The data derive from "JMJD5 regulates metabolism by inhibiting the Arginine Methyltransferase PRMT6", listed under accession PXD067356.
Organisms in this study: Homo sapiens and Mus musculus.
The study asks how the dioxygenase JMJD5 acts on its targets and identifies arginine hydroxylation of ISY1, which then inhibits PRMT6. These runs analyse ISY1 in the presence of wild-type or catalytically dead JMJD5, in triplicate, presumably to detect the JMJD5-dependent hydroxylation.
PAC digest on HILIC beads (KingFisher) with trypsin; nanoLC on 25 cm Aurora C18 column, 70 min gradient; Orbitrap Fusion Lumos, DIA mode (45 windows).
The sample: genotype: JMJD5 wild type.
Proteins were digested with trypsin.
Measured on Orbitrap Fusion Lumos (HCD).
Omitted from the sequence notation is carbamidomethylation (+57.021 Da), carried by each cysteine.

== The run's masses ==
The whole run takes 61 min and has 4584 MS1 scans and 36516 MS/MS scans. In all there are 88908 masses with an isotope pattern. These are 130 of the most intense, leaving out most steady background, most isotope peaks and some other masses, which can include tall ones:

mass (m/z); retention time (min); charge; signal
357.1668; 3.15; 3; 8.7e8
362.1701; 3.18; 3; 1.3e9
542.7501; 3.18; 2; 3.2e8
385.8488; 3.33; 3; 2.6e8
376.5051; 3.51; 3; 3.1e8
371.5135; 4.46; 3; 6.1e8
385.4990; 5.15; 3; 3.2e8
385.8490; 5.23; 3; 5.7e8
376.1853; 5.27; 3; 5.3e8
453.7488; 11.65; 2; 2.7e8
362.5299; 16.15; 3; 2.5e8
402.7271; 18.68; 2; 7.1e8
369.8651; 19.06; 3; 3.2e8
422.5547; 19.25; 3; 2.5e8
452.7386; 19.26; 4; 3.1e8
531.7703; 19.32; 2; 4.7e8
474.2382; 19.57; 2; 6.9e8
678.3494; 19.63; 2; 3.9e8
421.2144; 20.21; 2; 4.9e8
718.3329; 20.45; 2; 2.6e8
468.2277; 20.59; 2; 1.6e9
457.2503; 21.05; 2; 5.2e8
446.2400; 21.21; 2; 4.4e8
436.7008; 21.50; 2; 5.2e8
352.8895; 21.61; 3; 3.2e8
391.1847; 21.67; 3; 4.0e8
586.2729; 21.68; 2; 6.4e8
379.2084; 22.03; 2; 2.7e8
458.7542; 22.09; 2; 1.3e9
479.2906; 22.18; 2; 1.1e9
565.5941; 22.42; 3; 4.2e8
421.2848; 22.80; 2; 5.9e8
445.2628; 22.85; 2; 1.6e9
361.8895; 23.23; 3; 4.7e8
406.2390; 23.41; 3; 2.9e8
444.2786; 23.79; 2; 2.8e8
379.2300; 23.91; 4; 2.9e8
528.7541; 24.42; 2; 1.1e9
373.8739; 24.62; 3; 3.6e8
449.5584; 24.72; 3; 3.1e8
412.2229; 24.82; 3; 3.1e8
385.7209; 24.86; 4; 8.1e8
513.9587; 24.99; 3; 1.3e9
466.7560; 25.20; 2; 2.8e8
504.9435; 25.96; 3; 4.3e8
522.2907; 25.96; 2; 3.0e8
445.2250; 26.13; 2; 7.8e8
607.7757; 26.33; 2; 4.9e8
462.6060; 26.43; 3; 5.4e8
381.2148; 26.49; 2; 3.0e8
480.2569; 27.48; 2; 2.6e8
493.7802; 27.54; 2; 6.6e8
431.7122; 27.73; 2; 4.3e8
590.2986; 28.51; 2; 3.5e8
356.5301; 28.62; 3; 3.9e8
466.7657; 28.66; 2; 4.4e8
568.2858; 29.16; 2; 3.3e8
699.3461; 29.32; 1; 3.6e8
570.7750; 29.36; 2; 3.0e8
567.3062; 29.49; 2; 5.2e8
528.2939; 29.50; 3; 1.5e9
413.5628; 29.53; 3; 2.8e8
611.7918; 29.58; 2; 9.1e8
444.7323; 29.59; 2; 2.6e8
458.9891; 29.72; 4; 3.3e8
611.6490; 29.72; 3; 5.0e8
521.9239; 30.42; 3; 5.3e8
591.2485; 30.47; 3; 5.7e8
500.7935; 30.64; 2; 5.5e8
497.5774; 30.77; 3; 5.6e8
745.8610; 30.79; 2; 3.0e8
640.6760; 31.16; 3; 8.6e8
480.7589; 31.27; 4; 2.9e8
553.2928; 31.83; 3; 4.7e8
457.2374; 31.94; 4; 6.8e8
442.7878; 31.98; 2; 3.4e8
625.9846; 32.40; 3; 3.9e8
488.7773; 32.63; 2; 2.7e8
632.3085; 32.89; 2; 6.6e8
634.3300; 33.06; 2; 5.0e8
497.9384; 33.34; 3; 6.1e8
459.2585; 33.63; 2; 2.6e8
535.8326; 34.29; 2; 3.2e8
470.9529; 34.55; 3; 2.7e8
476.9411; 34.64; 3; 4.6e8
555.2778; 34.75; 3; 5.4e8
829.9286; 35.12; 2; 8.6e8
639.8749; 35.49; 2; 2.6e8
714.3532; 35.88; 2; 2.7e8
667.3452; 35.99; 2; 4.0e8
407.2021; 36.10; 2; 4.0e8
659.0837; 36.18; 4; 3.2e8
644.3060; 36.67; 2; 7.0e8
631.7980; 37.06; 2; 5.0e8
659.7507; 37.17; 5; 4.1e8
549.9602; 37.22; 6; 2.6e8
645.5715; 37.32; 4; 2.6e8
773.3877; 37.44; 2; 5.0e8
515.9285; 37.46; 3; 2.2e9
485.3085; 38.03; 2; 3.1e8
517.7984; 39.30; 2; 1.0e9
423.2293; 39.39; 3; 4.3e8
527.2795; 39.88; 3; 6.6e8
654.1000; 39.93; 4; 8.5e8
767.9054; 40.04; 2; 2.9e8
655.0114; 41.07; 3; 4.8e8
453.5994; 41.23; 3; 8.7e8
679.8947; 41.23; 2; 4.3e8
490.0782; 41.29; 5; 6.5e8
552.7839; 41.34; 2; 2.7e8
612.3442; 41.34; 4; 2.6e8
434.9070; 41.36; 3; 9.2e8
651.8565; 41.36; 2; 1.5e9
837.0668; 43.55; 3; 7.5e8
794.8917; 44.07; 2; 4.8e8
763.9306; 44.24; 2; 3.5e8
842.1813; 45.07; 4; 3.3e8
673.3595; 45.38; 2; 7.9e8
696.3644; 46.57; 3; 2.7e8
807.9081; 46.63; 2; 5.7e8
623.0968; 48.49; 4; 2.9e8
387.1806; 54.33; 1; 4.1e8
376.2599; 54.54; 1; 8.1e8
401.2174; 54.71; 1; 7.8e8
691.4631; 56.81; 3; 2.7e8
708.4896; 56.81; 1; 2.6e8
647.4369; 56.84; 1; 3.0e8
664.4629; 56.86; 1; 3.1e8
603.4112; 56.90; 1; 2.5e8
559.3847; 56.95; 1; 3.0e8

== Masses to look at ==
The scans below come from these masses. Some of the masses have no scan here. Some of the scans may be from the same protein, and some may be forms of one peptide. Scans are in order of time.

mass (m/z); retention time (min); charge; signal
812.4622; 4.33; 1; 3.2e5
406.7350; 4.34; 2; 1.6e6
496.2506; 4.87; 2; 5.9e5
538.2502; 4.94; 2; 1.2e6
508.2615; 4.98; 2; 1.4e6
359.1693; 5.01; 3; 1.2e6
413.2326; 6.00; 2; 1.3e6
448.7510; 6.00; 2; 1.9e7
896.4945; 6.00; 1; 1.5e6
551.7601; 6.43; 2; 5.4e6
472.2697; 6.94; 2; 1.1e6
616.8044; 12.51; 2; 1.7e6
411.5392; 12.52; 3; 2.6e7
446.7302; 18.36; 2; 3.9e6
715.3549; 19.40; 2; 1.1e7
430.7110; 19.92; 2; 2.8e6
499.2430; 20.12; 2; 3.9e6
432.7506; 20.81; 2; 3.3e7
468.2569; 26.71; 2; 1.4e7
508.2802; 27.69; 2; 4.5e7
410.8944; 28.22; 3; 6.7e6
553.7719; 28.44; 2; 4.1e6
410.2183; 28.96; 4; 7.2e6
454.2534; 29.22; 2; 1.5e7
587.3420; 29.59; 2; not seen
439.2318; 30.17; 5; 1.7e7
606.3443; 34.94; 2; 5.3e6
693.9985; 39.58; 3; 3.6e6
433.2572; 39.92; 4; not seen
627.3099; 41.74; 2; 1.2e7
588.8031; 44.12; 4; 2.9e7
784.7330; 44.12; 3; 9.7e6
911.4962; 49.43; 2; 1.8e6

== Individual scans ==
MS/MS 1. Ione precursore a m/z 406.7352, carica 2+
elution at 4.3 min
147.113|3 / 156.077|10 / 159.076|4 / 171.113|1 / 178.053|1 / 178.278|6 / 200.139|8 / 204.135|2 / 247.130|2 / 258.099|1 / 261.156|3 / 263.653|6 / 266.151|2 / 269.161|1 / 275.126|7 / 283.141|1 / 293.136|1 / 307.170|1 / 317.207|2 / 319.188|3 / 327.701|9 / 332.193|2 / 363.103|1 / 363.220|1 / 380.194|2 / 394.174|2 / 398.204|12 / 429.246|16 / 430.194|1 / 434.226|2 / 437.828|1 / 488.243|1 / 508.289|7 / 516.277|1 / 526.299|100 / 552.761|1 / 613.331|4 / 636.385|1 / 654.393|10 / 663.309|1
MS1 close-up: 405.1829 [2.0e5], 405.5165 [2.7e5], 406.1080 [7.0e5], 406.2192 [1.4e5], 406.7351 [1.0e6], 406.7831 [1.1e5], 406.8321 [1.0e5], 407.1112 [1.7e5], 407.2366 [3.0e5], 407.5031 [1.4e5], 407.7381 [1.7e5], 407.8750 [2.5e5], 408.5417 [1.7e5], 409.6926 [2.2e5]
Assignments: 147.113 = y1, 204.135 = y2, 261.156 = y3, 332.193 = y4, 429.246 = y5, 526.299 = y6, 263.653 = y6^2, 654.393 = y7, 327.701 = y7^2, 363.220 = y8^2, 159.076 = b2, 319.188 = y7-17^2, 269.161 = b3-18, 200.139 = int AK, 266.151 = int PPA, 283.141 = int PAGG, 380.194 = int PPAGG
ID: SAKPPAGGK (confident)

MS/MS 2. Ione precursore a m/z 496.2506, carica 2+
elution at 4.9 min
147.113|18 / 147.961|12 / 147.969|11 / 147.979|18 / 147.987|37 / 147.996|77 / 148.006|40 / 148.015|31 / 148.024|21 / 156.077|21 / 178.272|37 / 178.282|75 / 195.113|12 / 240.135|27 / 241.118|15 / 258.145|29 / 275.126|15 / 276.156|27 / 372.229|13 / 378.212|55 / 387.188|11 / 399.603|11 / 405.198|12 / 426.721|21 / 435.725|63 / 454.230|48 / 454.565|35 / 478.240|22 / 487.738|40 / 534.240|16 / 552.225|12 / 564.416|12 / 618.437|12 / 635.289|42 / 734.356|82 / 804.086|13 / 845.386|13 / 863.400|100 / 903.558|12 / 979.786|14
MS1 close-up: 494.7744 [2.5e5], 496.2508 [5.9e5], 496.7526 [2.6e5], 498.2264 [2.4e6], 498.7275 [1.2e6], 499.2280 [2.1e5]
Assignments: 147.113 = y1, 276.156 = y2, 405.198 = y3, 534.240 = y4, 635.289 = y5, 734.356 = y6, 863.400 = y7, 258.145 = b2, 845.386 = b7, 387.188 = y3-18, 240.135 = b2-18, 241.118 = b2-17, 487.738 = precursor-17^2
ID: KEVTEEEK (confident)

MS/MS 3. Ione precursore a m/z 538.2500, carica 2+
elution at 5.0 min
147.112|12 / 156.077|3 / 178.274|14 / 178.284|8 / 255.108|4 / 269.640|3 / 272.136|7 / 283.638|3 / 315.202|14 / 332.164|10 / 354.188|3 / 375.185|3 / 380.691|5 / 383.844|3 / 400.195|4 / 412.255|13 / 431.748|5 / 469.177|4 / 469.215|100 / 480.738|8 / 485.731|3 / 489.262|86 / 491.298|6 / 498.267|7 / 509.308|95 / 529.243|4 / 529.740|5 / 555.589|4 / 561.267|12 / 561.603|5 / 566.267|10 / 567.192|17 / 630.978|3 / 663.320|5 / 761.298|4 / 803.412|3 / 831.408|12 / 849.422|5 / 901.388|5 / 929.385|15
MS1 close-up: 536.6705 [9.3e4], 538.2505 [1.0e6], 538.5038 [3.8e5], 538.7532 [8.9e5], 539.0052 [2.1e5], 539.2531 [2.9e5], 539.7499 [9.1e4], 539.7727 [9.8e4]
Assignments: 147.112 = y1, 315.202 = y3, 412.255 = y4, 509.308 = y5, 480.738 = y8^2, 272.136 = b2, 400.195 = b3, 567.192 = b4, 761.298 = b6, 929.385 = b8, 431.748 = y8-98^2, 255.108 = b2-17, 469.215 = b4-98, 566.267 = b5-98, 283.638 = b5-98^2, 663.320 = b6-98, 332.164 = b6-98^2, 380.691 = b7-98^2, 831.408 = b8-98, 901.388 = a8, 489.262 = precursor-98^2, 529.243 = precursor-18^2, 529.740 = precursor-17^2
ID: DRQS[Phospho]PPPAK (confident)

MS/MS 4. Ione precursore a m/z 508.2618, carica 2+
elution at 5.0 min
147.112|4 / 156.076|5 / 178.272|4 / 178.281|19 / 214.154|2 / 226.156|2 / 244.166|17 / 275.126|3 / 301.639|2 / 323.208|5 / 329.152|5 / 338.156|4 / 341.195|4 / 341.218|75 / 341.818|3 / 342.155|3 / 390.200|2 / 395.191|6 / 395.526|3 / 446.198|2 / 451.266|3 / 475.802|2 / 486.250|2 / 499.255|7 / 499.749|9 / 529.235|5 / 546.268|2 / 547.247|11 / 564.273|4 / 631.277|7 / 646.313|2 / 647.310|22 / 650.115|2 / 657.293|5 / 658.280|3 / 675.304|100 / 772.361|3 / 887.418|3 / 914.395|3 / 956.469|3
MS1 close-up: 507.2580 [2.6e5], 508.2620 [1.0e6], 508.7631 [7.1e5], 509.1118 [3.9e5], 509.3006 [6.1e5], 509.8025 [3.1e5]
Assignments: 147.112 = y1, 244.166 = y2, 341.218 = y3, 446.198 = b4, 547.247 = b5, 675.304 = b6, 338.156 = b6^2, 772.361 = b7, 226.156 = y2-18, 323.208 = y3-18, 451.266 = y4-18, 529.235 = b5-18, 657.293 = b6-18, 658.280 = b6-17, 329.152 = b6-18^2, 647.310 = a6, 499.255 = precursor-18^2, 499.749 = precursor-17^2
ID: RDSSTQPPK (confident)

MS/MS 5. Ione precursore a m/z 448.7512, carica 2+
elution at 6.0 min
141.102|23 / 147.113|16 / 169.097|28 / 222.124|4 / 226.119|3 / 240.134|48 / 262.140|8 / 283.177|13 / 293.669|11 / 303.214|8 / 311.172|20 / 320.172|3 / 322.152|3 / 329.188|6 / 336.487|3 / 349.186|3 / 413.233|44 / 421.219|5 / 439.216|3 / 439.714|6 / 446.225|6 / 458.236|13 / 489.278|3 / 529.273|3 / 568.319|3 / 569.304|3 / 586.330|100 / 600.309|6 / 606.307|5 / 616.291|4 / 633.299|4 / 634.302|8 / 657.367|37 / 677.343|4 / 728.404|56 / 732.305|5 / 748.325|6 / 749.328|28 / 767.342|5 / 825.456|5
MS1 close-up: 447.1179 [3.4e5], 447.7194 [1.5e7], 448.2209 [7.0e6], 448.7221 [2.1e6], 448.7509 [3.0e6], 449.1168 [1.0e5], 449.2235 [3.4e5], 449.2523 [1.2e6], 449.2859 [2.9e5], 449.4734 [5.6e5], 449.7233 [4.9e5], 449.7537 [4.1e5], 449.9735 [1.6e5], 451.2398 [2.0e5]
Assignments: 147.113 = y1, 303.214 = y2, 489.278 = y4, 586.330 = y5, 293.669 = y5^2, 657.367 = y6, 329.188 = y6^2, 728.404 = y7, 825.456 = y8, 413.233 = y8^2, 169.097 = b2, 240.134 = b3, 311.172 = b4, 568.319 = y5-18, 569.304 = y5-17, 222.124 = b3-18, 141.102 = a2, 283.177 = a4
ID: APAAPADRK (confident)

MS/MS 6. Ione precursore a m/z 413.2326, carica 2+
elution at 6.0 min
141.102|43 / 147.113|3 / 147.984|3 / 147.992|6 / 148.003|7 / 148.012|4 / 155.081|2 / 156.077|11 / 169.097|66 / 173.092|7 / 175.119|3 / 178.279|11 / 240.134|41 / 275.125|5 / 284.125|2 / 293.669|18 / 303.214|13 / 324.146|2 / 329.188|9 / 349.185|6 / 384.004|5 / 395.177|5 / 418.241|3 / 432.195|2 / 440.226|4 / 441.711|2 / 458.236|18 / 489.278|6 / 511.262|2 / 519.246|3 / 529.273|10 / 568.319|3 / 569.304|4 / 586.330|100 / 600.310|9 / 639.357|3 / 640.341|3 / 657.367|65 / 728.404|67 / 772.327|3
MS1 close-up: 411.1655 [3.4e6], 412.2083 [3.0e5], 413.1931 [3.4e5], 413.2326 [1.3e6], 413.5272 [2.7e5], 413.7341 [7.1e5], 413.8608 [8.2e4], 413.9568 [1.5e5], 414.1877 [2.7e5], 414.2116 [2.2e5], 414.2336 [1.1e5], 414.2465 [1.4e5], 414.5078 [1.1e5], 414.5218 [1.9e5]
Relative to scan 5, this peptide measures about 71.04 Da lighter. The two peak together, so the shorter may have broken off the longer in the ion source. Shared peaks include that scan's y1, y2, y4, y5, y5^2, y6, y6^2 and y7. Shifted by that mass: that scan's b3 to 169.097 (b2 here), b4 to 240.134 (b3 here).
Assignments: 147.113 = y1, 303.214 = y2, 418.241 = y3, 489.278 = y4, 586.330 = y5, 293.669 = y5^2, 657.367 = y6, 329.188 = y6^2, 728.404 = y7, 169.097 = b2, 240.134 = b3, 568.319 = y5-18, 569.304 = y5-17, 639.357 = y6-18, 640.341 = y6-17, 141.102 = a2, 284.125 = int PAD, 440.226 = int PADR
ID: PAAPADRK (confident)

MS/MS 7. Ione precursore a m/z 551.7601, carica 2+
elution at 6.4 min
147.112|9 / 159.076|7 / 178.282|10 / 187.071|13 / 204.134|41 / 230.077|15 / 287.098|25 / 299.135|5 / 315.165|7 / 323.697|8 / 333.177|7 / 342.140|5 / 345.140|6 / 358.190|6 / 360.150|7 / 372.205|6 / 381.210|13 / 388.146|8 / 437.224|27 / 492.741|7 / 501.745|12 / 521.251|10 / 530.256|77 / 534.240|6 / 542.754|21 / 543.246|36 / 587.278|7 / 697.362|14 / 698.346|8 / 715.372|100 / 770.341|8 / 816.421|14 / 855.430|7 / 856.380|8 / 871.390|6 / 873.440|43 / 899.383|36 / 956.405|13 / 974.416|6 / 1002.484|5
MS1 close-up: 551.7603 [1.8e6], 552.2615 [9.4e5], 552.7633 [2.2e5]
Assignments: 147.112 = y1, 204.134 = y2, 333.177 = y3, 715.372 = y6, 358.190 = y6^2, 816.421 = y7, 873.440 = y8, 437.224 = y8^2, 1002.484 = y9, 501.745 = y9^2, 230.077 = b2, 287.098 = b3, 388.146 = b4, 770.341 = b7, 899.383 = b8, 956.405 = b9, 315.165 = y3-18, 697.362 = y6-18, 698.346 = y6-17, 855.430 = y8-18, 492.741 = y9-18^2, 360.150 = a4, 871.390 = a8, 542.754 = precursor-18^2, 543.246 = precursor-17^2, 159.076 = int GT, 187.071 = int EG
ID: [Carbamyl]-GEGTPREEGK (probable)

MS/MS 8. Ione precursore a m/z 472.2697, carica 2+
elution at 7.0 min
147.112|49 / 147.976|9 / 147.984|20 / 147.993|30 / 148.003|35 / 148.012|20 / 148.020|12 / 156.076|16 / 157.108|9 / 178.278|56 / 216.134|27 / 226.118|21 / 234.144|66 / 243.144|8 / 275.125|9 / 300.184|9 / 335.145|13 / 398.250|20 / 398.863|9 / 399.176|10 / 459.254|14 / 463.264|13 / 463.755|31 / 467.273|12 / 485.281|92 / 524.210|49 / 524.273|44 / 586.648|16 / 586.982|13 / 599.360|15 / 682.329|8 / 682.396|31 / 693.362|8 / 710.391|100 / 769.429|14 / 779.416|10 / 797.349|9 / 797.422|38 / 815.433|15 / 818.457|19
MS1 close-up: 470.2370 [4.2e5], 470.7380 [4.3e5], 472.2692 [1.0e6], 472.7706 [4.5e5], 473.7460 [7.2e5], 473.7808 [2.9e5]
Assignments: 147.112 = y1, 234.144 = y2, 459.254 = y4, 398.250 = b3, 485.281 = b4, 243.144 = b4^2, 710.391 = b6, 797.422 = b7, 216.134 = y2-18, 467.273 = b4-18, 693.362 = b6-17, 779.416 = b7-18, 682.396 = a6, 769.429 = a7, 463.264 = precursor-18^2, 463.755 = precursor-17^2, 226.118 = int PQ
ID: RQLSPQSK (confident)

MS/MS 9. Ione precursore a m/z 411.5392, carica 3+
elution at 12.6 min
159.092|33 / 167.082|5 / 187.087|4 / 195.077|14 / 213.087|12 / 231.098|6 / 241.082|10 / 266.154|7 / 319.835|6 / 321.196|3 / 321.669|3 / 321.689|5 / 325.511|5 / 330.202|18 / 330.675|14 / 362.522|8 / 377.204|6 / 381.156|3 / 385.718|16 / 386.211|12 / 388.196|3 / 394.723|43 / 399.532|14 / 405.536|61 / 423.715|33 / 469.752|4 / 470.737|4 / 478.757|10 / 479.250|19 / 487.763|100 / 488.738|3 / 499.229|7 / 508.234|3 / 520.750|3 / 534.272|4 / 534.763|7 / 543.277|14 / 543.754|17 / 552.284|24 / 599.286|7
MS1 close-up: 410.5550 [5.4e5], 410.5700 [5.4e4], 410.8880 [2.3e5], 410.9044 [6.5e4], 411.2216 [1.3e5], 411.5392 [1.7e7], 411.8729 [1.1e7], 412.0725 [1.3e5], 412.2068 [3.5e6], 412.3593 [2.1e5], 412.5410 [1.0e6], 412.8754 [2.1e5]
Assignments: 330.202 = y5^2, 394.723 = y6^2, 487.763 = y7^2, 325.511 = y7^3, 552.284 = y8^2, 508.234 = b7^2, 543.754 = b8^2, 321.196 = y5-18^2, 321.689 = y5-17^2, 385.718 = y6-18^2, 386.211 = y6-17^2, 478.757 = y7-18^2, 479.250 = y7-17^2, 543.277 = y8-18^2, 241.082 = b2-18, 499.229 = b7-18^2, 231.098 = a2, 405.536 = precursor-18^3, 159.092 = W immonium
ID: EEWERERAK (confident)

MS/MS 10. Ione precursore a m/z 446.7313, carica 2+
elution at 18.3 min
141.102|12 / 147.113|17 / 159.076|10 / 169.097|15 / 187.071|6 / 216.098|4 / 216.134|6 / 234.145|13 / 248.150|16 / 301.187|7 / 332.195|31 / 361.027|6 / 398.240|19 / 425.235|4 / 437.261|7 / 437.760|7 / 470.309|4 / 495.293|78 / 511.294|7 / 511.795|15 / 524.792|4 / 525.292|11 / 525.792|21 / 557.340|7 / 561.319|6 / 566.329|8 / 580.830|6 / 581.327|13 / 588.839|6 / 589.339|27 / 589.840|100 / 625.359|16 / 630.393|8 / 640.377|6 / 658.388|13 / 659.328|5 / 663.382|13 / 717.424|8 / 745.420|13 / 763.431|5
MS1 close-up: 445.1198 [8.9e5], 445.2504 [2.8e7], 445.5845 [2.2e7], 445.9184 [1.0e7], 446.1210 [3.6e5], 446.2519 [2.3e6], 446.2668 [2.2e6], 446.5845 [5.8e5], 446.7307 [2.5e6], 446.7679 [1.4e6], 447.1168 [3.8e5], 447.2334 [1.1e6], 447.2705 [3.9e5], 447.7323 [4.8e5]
Assignments: 147.113 = y1, 301.187 = y3, 398.240 = y4, 495.293 = y5, 248.150 = y5^2, 566.329 = y6, 663.382 = y7, 332.195 = y7^2
ID: [Carbamyl]-GEPAPPPGK (probable)

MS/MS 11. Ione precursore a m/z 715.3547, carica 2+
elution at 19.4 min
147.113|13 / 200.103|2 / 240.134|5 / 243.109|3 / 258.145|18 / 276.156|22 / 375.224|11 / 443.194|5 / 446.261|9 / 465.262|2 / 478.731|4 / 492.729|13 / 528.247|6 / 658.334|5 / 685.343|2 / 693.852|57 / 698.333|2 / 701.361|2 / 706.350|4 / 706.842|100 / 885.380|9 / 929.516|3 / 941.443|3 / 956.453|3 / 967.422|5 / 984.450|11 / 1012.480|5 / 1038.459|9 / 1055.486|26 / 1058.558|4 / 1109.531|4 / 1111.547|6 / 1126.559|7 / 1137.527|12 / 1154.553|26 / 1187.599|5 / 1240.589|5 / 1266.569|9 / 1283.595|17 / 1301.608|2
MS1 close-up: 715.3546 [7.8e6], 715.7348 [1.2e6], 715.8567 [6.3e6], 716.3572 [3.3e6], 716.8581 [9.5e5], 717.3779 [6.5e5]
Assignments: 147.113 = y1, 276.156 = y2, 375.224 = y3, 1055.486 = b10, 528.247 = b10^2, 1154.553 = b11, 1283.595 = b12, 258.145 = y2-18, 1038.459 = b10-17, 1137.527 = b11-17, 1266.569 = b12-17, 1126.559 = a11, 706.350 = precursor-18^2, 706.842 = precursor-17^2
ID: RGGDGQINEQVEK (likely)

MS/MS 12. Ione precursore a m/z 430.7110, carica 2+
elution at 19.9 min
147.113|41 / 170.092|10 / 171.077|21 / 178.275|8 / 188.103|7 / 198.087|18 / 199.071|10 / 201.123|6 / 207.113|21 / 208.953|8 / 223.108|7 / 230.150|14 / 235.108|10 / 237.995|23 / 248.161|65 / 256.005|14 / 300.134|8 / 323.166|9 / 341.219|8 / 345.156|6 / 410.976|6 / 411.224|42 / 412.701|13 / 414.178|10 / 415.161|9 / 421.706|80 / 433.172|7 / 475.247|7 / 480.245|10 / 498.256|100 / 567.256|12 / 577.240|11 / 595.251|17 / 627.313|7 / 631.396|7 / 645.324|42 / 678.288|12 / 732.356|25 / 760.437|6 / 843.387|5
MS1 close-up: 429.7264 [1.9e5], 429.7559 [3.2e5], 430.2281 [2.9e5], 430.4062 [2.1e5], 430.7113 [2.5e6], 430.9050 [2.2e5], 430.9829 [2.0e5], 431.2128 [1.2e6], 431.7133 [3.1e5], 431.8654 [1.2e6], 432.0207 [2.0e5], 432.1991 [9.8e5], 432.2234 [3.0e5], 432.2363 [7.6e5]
Assignments: 147.113 = y1, 248.161 = y2, 411.224 = y3, 498.256 = y4, 645.324 = y5, 323.166 = y5^2, 732.356 = y6, 230.150 = y2-18, 480.245 = y4-18, 627.313 = y5-18, 198.087 = b2-18, 199.071 = b2-17, 345.156 = b3-18, 433.172 = b4-17, 595.251 = b5-18, 188.103 = a2, 421.706 = precursor-18^2, 207.113 = int SF-28, 235.108 = int SF
ID: QSFSYTK (confident)

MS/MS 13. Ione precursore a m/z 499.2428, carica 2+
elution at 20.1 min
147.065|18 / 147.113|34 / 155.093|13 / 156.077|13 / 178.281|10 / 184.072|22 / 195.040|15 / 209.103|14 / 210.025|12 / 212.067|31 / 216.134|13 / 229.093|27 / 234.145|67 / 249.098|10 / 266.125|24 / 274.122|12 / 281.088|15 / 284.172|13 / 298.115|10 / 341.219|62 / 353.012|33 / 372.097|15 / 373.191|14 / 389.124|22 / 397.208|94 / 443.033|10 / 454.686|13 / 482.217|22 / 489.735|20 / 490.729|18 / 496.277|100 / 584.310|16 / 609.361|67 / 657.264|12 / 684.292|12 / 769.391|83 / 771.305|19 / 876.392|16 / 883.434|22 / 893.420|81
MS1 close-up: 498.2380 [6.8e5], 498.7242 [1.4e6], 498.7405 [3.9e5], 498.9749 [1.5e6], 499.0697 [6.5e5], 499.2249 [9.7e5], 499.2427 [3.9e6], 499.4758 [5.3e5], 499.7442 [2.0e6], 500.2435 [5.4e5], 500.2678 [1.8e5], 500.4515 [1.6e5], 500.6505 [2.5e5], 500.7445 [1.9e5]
Assignments: 147.113 = y1, 234.145 = y2, 397.208 = y3, 496.277 = y4, 609.361 = y5, 769.391 = y6, 883.434 = y7, 229.093 = b2, 389.124 = b3, 216.134 = y2-18, 212.067 = b2-17, 372.097 = b3-17, 490.729 = precursor-17^2, 274.122 = int CI, 373.191 = int CIV
ID: NNCIVYSK (confident)

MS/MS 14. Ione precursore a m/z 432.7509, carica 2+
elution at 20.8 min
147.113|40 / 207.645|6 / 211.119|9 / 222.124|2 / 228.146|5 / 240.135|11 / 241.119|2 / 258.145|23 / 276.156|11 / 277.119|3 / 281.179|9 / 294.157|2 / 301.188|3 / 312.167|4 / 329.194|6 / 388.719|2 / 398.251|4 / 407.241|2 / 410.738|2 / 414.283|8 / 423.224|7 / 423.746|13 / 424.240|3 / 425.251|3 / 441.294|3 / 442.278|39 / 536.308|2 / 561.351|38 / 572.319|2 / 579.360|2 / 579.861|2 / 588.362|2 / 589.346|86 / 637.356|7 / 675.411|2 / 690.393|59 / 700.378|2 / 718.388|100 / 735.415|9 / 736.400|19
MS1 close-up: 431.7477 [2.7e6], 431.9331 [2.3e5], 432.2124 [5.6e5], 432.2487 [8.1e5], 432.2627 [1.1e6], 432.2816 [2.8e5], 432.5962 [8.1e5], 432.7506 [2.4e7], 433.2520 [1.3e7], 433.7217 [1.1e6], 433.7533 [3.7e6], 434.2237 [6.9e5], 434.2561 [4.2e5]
Assignments: 147.113 = y1, 276.156 = y2, 423.224 = y3, 536.308 = y4, 637.356 = y5, 228.146 = b2, 329.194 = b3, 442.278 = b4, 589.346 = b5, 718.388 = b6, 258.145 = y2-18, 388.719 = y6-17^2, 211.119 = b2-17, 312.167 = b3-17, 425.251 = b4-17, 572.319 = b5-17, 700.378 = b6-18, 414.283 = a4, 561.351 = a5, 690.393 = a6, 423.746 = precursor-18^2, 424.240 = precursor-17^2, 277.119 = int FE
ID: ARTLFEK (confident)

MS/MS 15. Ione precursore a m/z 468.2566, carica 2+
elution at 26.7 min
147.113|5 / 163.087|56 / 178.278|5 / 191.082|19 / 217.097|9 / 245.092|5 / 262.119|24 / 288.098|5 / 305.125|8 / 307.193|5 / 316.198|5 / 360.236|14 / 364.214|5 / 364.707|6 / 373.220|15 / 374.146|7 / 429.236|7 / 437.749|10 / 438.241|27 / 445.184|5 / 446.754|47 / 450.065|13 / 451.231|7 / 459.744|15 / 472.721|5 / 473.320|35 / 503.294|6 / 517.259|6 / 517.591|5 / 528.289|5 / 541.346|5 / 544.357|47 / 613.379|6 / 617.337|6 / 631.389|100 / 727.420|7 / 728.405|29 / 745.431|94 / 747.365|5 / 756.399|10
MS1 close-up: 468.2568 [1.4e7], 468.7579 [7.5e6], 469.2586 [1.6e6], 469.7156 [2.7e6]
Assignments: -
ID: unidentified

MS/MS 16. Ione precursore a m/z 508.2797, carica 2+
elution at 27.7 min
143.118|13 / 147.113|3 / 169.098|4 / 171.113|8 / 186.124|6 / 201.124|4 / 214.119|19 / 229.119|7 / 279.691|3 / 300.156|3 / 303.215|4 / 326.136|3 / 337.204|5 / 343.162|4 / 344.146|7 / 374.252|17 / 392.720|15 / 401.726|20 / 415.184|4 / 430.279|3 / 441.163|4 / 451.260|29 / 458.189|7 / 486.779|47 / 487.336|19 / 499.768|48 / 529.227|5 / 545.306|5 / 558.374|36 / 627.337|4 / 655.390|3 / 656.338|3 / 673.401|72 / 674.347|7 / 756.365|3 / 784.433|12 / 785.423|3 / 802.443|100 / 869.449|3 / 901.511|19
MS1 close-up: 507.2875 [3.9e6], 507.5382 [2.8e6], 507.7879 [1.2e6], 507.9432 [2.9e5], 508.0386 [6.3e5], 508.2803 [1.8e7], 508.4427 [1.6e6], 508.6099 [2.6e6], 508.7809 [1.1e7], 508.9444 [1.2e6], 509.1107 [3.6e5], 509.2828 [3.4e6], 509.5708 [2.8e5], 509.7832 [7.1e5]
Assignments: 147.113 = y1, 303.215 = y2, 374.252 = y3, 487.336 = y4, 558.374 = y5, 279.691 = y5^2, 673.401 = y6, 337.204 = y6^2, 802.443 = y7, 401.726 = y7^2, 901.511 = y8, 451.260 = y8^2, 214.119 = b2, 343.162 = b3, 458.189 = b4, 529.227 = b5, 869.449 = b8, 655.390 = y6-18, 784.433 = y7-18, 785.423 = y7-17, 392.720 = y7-18^2, 186.124 = a2, 499.768 = precursor-17^2, 201.124 = int VE-28, 229.119 = int VE, 300.156 = int DAI, 326.136 = int VED-18, 344.146 = int VED, 415.184 = int VEDA
ID: [Carbamyl]-AVEDAIARK (likely)

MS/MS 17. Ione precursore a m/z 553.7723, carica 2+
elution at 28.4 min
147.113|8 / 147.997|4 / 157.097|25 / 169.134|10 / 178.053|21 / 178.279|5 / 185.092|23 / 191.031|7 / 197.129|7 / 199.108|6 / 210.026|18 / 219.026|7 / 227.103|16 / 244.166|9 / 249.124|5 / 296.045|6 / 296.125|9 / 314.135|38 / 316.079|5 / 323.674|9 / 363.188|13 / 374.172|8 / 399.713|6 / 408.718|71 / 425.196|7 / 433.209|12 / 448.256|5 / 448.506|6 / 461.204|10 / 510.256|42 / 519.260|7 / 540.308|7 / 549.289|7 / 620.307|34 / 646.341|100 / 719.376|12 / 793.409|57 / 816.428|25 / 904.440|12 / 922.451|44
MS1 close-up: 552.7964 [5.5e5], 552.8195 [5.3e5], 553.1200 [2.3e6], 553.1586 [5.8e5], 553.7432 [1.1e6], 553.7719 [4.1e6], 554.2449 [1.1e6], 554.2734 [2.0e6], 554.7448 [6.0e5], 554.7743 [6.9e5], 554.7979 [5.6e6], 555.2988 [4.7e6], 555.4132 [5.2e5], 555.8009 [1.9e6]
Assignments: 147.113 = y1, 363.188 = y3, 549.289 = y5, 646.341 = y6, 323.674 = y6^2, 793.409 = y7, 922.451 = y8, 510.256 = y9^2, 185.092 = b2, 314.135 = b3, 461.204 = b4, 904.440 = y8-18, 296.125 = b3-18, 157.097 = a2, 433.209 = a4, 199.108 = int PE-28, 227.103 = int PE, 374.172 = int PEF
ID: SPEFPSVSEK (confident)

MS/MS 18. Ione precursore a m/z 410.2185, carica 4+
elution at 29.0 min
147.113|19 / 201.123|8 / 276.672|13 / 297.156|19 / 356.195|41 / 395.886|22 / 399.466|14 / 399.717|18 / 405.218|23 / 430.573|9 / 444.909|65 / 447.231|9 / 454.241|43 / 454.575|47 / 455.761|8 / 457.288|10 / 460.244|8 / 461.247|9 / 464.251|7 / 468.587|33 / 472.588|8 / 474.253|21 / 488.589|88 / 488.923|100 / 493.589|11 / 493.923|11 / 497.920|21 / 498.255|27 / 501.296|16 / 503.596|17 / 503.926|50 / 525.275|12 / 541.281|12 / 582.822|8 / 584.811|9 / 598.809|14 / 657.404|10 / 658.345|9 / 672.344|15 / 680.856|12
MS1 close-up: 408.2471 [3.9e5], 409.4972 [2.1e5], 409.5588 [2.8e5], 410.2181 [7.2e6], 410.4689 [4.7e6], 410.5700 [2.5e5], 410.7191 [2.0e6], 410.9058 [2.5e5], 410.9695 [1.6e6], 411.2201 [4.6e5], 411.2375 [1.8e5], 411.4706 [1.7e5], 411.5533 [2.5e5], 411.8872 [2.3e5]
Assignments: 147.113 = y1, 447.231 = y10^3, 276.672 = b4^2, 356.195 = b8^3, 405.218 = b9^3, 680.856 = b10^2, 454.241 = b10^3, 497.920 = b11^3, 525.275 = b8-17^2, 598.809 = b9-17^2, 672.344 = b10-17^2, 454.575 = b10^3 M+1, 498.255 = b11^3 M+1
ID: [Carbamyl]-VRPRPTCRFFMK (likely)

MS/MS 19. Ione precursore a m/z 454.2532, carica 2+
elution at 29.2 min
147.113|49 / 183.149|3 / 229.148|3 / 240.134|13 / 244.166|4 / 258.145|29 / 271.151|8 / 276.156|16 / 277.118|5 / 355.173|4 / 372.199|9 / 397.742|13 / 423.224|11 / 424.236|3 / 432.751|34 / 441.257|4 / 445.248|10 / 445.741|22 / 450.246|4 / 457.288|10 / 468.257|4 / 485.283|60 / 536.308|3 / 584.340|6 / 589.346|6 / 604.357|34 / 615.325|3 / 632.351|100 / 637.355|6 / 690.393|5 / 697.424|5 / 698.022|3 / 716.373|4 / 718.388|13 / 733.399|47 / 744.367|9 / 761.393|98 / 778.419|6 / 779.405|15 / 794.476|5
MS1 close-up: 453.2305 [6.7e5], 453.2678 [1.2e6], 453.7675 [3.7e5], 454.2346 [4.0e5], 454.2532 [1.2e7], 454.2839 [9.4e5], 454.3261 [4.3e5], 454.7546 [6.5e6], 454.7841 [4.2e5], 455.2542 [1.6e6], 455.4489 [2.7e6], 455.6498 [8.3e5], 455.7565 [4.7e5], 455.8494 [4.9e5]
Against scan 14, this peptide measures about 43.00 Da heavier. Recurring here: that scan's y1, y2, y3, y4 and y5. Shifted by that mass: that scan's b2 to 271.151, b3 to 372.199, b4 to 485.283, b5 to 632.351, b6 to 761.393.
Assignments: 147.113 = y1, 276.156 = y2, 423.224 = y3, 536.308 = y4, 637.355 = y5, 271.151 = b2, 372.199 = b3, 485.283 = b4, 632.351 = b5, 761.393 = b6, 258.145 = y2-18, 355.173 = b3-17, 468.257 = b4-17, 615.325 = b5-17, 744.367 = b6-17, 457.288 = a4, 604.357 = a5, 733.399 = a6, 445.248 = precursor-18^2, 445.741 = precursor-17^2, 277.118 = int FE
ID: [Carbamyl]-ARTLFEK (probable)

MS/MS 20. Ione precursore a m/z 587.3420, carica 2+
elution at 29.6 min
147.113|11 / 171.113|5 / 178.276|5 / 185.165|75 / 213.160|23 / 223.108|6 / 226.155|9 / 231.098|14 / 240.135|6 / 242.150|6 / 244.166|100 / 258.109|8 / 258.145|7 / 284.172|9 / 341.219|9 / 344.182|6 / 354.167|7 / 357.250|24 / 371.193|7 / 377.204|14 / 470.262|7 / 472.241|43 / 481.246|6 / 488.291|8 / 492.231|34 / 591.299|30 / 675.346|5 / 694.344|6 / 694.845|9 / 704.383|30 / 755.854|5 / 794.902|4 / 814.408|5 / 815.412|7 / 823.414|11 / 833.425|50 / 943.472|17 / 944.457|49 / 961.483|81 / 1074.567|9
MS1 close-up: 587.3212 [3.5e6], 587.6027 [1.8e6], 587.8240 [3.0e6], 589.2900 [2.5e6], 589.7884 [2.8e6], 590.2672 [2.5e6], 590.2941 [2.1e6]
Assignments: -
ID: not identified
Seems to contain ions of: VIQELVDTEK (2+), giving 147.113 = y1, 213.160 = b2, 341.219 = b3, 377.204 = y3, 470.262 = b4, 492.231 = y4, 591.299 = y5, 704.383 = y6, 833.425 = y7, 961.483 = y8, 1074.567 = y9

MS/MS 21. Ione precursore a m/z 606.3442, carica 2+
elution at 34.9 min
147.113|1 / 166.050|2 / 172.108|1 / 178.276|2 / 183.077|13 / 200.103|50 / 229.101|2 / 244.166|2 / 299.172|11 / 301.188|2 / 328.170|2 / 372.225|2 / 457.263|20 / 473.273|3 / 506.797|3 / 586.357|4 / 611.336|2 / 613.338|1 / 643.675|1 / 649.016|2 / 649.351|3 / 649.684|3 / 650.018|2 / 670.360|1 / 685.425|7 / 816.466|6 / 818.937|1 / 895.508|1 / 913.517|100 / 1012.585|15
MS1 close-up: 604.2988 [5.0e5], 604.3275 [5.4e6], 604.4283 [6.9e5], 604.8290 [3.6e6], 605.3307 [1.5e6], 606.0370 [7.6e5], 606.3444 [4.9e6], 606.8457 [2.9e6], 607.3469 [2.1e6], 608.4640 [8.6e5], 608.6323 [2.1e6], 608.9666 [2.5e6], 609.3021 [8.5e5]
Assignments: 147.113 = y1, 244.166 = y2, 301.188 = y3, 372.225 = y4, 473.273 = y5, 586.357 = y6, 685.425 = y7, 816.466 = y8, 913.517 = y9, 457.263 = y9^2, 1012.585 = y10, 506.797 = y10^2, 200.103 = b2, 299.172 = b3, 895.508 = y9-18, 183.077 = b2-17, 172.108 = a2, 229.101 = int PM, 328.170 = int VPM, 613.338 = int PMVLTA
ID: AQVPMVLTAGPK (confident)

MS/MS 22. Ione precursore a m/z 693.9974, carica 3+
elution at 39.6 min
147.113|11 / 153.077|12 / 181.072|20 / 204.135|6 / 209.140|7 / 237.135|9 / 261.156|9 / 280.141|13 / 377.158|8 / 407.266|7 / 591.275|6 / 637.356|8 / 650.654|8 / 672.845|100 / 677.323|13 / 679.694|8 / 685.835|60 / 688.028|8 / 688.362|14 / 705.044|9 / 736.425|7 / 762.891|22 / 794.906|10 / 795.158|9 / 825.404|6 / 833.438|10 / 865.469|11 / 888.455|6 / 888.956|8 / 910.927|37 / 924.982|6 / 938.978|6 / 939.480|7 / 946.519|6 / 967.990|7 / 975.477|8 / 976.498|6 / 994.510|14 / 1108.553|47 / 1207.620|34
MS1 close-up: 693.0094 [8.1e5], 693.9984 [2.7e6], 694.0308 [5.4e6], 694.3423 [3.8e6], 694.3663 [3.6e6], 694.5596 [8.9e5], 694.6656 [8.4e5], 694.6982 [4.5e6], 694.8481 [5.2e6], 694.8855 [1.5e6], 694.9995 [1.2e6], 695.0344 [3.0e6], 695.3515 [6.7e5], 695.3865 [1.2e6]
Assignments: 147.113 = y1, 261.156 = y2, 591.275 = y6, 910.927 = y16^2
ID: MKGDYFRYLSEVASGDNK (possible)

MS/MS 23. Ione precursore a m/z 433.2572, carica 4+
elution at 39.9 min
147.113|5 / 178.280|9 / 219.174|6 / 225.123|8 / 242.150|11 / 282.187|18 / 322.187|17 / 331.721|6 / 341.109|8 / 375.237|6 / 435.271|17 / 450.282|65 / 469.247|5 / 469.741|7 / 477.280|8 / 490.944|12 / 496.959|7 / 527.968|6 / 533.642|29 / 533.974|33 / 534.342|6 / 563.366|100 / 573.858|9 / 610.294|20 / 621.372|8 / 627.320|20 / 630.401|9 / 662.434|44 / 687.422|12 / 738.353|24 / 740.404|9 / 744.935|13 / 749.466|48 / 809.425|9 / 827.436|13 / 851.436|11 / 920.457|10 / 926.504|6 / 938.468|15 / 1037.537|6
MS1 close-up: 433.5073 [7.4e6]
Assignments: 147.113 = y1, 450.282 = y3, 563.366 = y4, 282.187 = y4^2, 662.434 = y5, 331.721 = y5^2, 749.466 = y6, 375.237 = y6^2, 573.858 = y9^2, 630.401 = y10^2, 687.422 = y11^2, 744.935 = y12^2, 496.959 = y12^3, 242.150 = b2, 740.404 = b6, 225.123 = b2-17, 851.436 = b7-17
ID: LQDNLRQLSVLFRK (confident)

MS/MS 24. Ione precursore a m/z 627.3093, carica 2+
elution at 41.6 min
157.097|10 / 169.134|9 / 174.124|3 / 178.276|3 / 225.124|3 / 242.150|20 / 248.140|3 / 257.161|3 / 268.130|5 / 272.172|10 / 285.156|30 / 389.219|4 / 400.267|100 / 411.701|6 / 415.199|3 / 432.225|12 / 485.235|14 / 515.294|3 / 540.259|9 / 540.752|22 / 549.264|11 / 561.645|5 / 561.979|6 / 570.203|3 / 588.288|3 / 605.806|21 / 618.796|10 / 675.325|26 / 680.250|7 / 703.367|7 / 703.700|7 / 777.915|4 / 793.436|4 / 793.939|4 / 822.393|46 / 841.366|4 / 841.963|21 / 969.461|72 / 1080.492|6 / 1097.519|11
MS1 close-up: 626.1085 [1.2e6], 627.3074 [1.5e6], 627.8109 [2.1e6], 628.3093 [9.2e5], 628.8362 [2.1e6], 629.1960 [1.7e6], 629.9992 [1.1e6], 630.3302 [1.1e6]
Assignments: 400.267 = y3, 515.294 = y4, 675.325 = y5, 822.393 = y6, 411.701 = y6^2, 969.461 = y7, 485.235 = y7^2, 1097.519 = y8, 549.264 = y8^2, 157.097 = b1, 285.156 = b2, 432.225 = b3, 1080.492 = y8-17, 540.259 = y8-18^2, 540.752 = y8-17^2, 268.130 = b2-17, 415.199 = b3-17, 257.161 = a2, 618.796 = precursor-17^2, 570.203 = int FFCD
ID: [Carbamyl]-LQFFCDPRK (likely)

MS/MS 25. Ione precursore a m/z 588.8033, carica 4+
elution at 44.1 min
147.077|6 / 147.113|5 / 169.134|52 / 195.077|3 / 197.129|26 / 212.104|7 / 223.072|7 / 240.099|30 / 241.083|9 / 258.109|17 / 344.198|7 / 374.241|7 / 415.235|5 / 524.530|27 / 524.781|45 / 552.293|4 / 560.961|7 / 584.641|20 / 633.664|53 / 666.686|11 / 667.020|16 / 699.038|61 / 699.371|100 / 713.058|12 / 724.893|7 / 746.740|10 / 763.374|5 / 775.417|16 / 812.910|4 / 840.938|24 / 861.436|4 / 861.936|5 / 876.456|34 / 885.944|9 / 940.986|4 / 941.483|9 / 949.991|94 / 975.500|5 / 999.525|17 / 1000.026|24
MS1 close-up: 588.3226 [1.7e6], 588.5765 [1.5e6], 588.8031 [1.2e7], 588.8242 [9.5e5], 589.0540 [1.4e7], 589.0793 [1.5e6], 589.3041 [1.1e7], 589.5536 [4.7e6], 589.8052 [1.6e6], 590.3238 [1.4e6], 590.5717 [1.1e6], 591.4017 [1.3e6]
Assignments: 147.113 = y1, 374.241 = y4, 724.893 = y13^2, 775.417 = y14^2, 840.938 = y15^2, 560.961 = y15^3, 876.456 = y16^2, 584.641 = y16^3, 949.991 = y17^2, 633.664 = y17^3, 999.525 = y18^2, 666.686 = y18^3, 699.038 = y19^3, 524.530 = y19^4, 258.109 = b2, 940.986 = y17-18^2, 941.483 = y17-17^2, 240.099 = b2-18, 241.083 = b2-17, 169.134 = int PV-28, 197.129 = int PV, 344.198 = int PVF, 415.235 = int PVFA, 524.781 = y19^4 M+1, 667.020 = y18^3 M+1, 699.371 = y19^3 M+1, 1000.026 = y18^2 M+1
ID: EQPVFAMTGLRWGSFRDAGVK (probable)

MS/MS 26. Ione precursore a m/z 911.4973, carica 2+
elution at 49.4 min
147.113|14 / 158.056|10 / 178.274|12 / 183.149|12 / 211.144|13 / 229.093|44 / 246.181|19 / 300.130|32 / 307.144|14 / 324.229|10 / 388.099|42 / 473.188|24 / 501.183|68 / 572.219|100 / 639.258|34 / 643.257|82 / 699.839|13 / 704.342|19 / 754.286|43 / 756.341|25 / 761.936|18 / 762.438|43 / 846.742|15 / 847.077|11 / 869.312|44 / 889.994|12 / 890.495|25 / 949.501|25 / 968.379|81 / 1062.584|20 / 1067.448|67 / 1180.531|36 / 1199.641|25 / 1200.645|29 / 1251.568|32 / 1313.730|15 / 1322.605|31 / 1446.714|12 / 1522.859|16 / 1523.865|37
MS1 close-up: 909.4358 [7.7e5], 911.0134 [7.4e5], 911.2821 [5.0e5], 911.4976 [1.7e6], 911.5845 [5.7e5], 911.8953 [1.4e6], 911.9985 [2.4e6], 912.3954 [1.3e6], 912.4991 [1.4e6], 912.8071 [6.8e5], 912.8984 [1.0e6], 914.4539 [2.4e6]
Assignments: 147.113 = y1, 246.181 = y2, 949.501 = y9, 1062.584 = y10, 1199.641 = y11, 1522.859 = y14, 761.936 = y14^2, 158.056 = b1, 229.093 = b2, 300.130 = b3, 1446.714 = b14-17, 1200.645 = y11 M+1
ID: [Carbamyl]-NAAPILHLSGMDVTIVK (probable)

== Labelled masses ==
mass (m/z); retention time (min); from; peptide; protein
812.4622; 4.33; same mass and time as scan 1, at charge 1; SAKPPAGGK; ZC3H18
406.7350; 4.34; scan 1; SAKPPAGGK; ZC3H18
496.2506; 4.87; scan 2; KEVTEEEK; HDAC1
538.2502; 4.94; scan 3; DRQS[Phospho]PPPAK; ZC3H18
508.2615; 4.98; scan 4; RDSSTQPPK; ZC3H18
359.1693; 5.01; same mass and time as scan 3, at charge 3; DRQS[Phospho]PPPAK; ZC3H18
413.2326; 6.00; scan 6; PAAPADRK; ZC3H18
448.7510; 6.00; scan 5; APAAPADRK; ZC3H18
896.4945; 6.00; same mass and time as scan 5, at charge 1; APAAPADRK; ZC3H18
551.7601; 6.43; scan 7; [Carbamyl]-GEGTPREEGK; ZC3H18
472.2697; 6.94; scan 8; RQLSPQSK; ZC3H18
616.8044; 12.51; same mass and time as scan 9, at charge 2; EEWERERAK; ZC3H18
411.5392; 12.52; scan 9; EEWERERAK; ZC3H18
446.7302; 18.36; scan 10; [Carbamyl]-GEPAPPPGK; ZC3H18
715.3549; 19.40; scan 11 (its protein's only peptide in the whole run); RGGDGQINEQVEK (uncertain); PEX14, if the peptide is right (rests on one peptide)
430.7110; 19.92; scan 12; QSFSYTK; ZFPM2
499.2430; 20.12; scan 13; NNCIVYSK; ZFPM2
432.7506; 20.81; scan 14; ARTLFEK; AGK
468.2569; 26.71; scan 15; unknown; -
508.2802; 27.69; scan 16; [Carbamyl]-AVEDAIARK (uncertain); ZC3H18, if the peptide is right
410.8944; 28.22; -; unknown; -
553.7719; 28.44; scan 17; SPEFPSVSEK; ZFPM2
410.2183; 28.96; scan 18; [Carbamyl]-VRPRPTCRFFMK (uncertain); ZC3H18, if the peptide is right
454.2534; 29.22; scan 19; [Carbamyl]-ARTLFEK; AGK
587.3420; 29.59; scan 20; unknown; -
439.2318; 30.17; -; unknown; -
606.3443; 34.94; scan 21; AQVPMVLTAGPK; ZFPM2
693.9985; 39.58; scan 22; MKGDYFRYLSEVASGDNK (uncertain); YWHAB, if the peptide is right
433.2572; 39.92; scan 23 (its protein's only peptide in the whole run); LQDNLRQLSVLFRK; MED30 (rests on one peptide)
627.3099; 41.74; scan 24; [Carbamyl]-LQFFCDPRK (uncertain); AGK, if the peptide is right
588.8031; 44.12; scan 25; EQPVFAMTGLRWGSFRDAGVK; AGK
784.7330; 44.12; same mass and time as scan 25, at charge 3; EQPVFAMTGLRWGSFRDAGVK; AGK
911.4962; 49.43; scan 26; [Carbamyl]-NAAPILHLSGMDVTIVK; AGK

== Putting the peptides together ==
- Scans 1, 3, 4, 5, 6, 7, 8, 9 and 10: 9 peptides of Zinc finger CCCH domain-containing protein 18 (ZC3H18, Q86VM9). These scans cover residues 159-168, 451-459, 623-631, 772-789, 839-847 and 881-897 of its 953 residues. Scans 16 and 18 may belong here too.
- Scans 12, 13, 17 and 21: 4 peptides of Zinc finger protein ZFPM2 (ZFPM2, Q8WW38). These scans cover residues 144-155, 170-177, 463-469 and 581-590 of its 1151 residues.
- Scans 14, 19, 25 and 26: 3 peptides of Acylglycerol kinase, mitochondrial (AGK, Q53H12). These scans cover residues 76-99 and 200-220 of its 422 residues. Scan 24 may belong here too.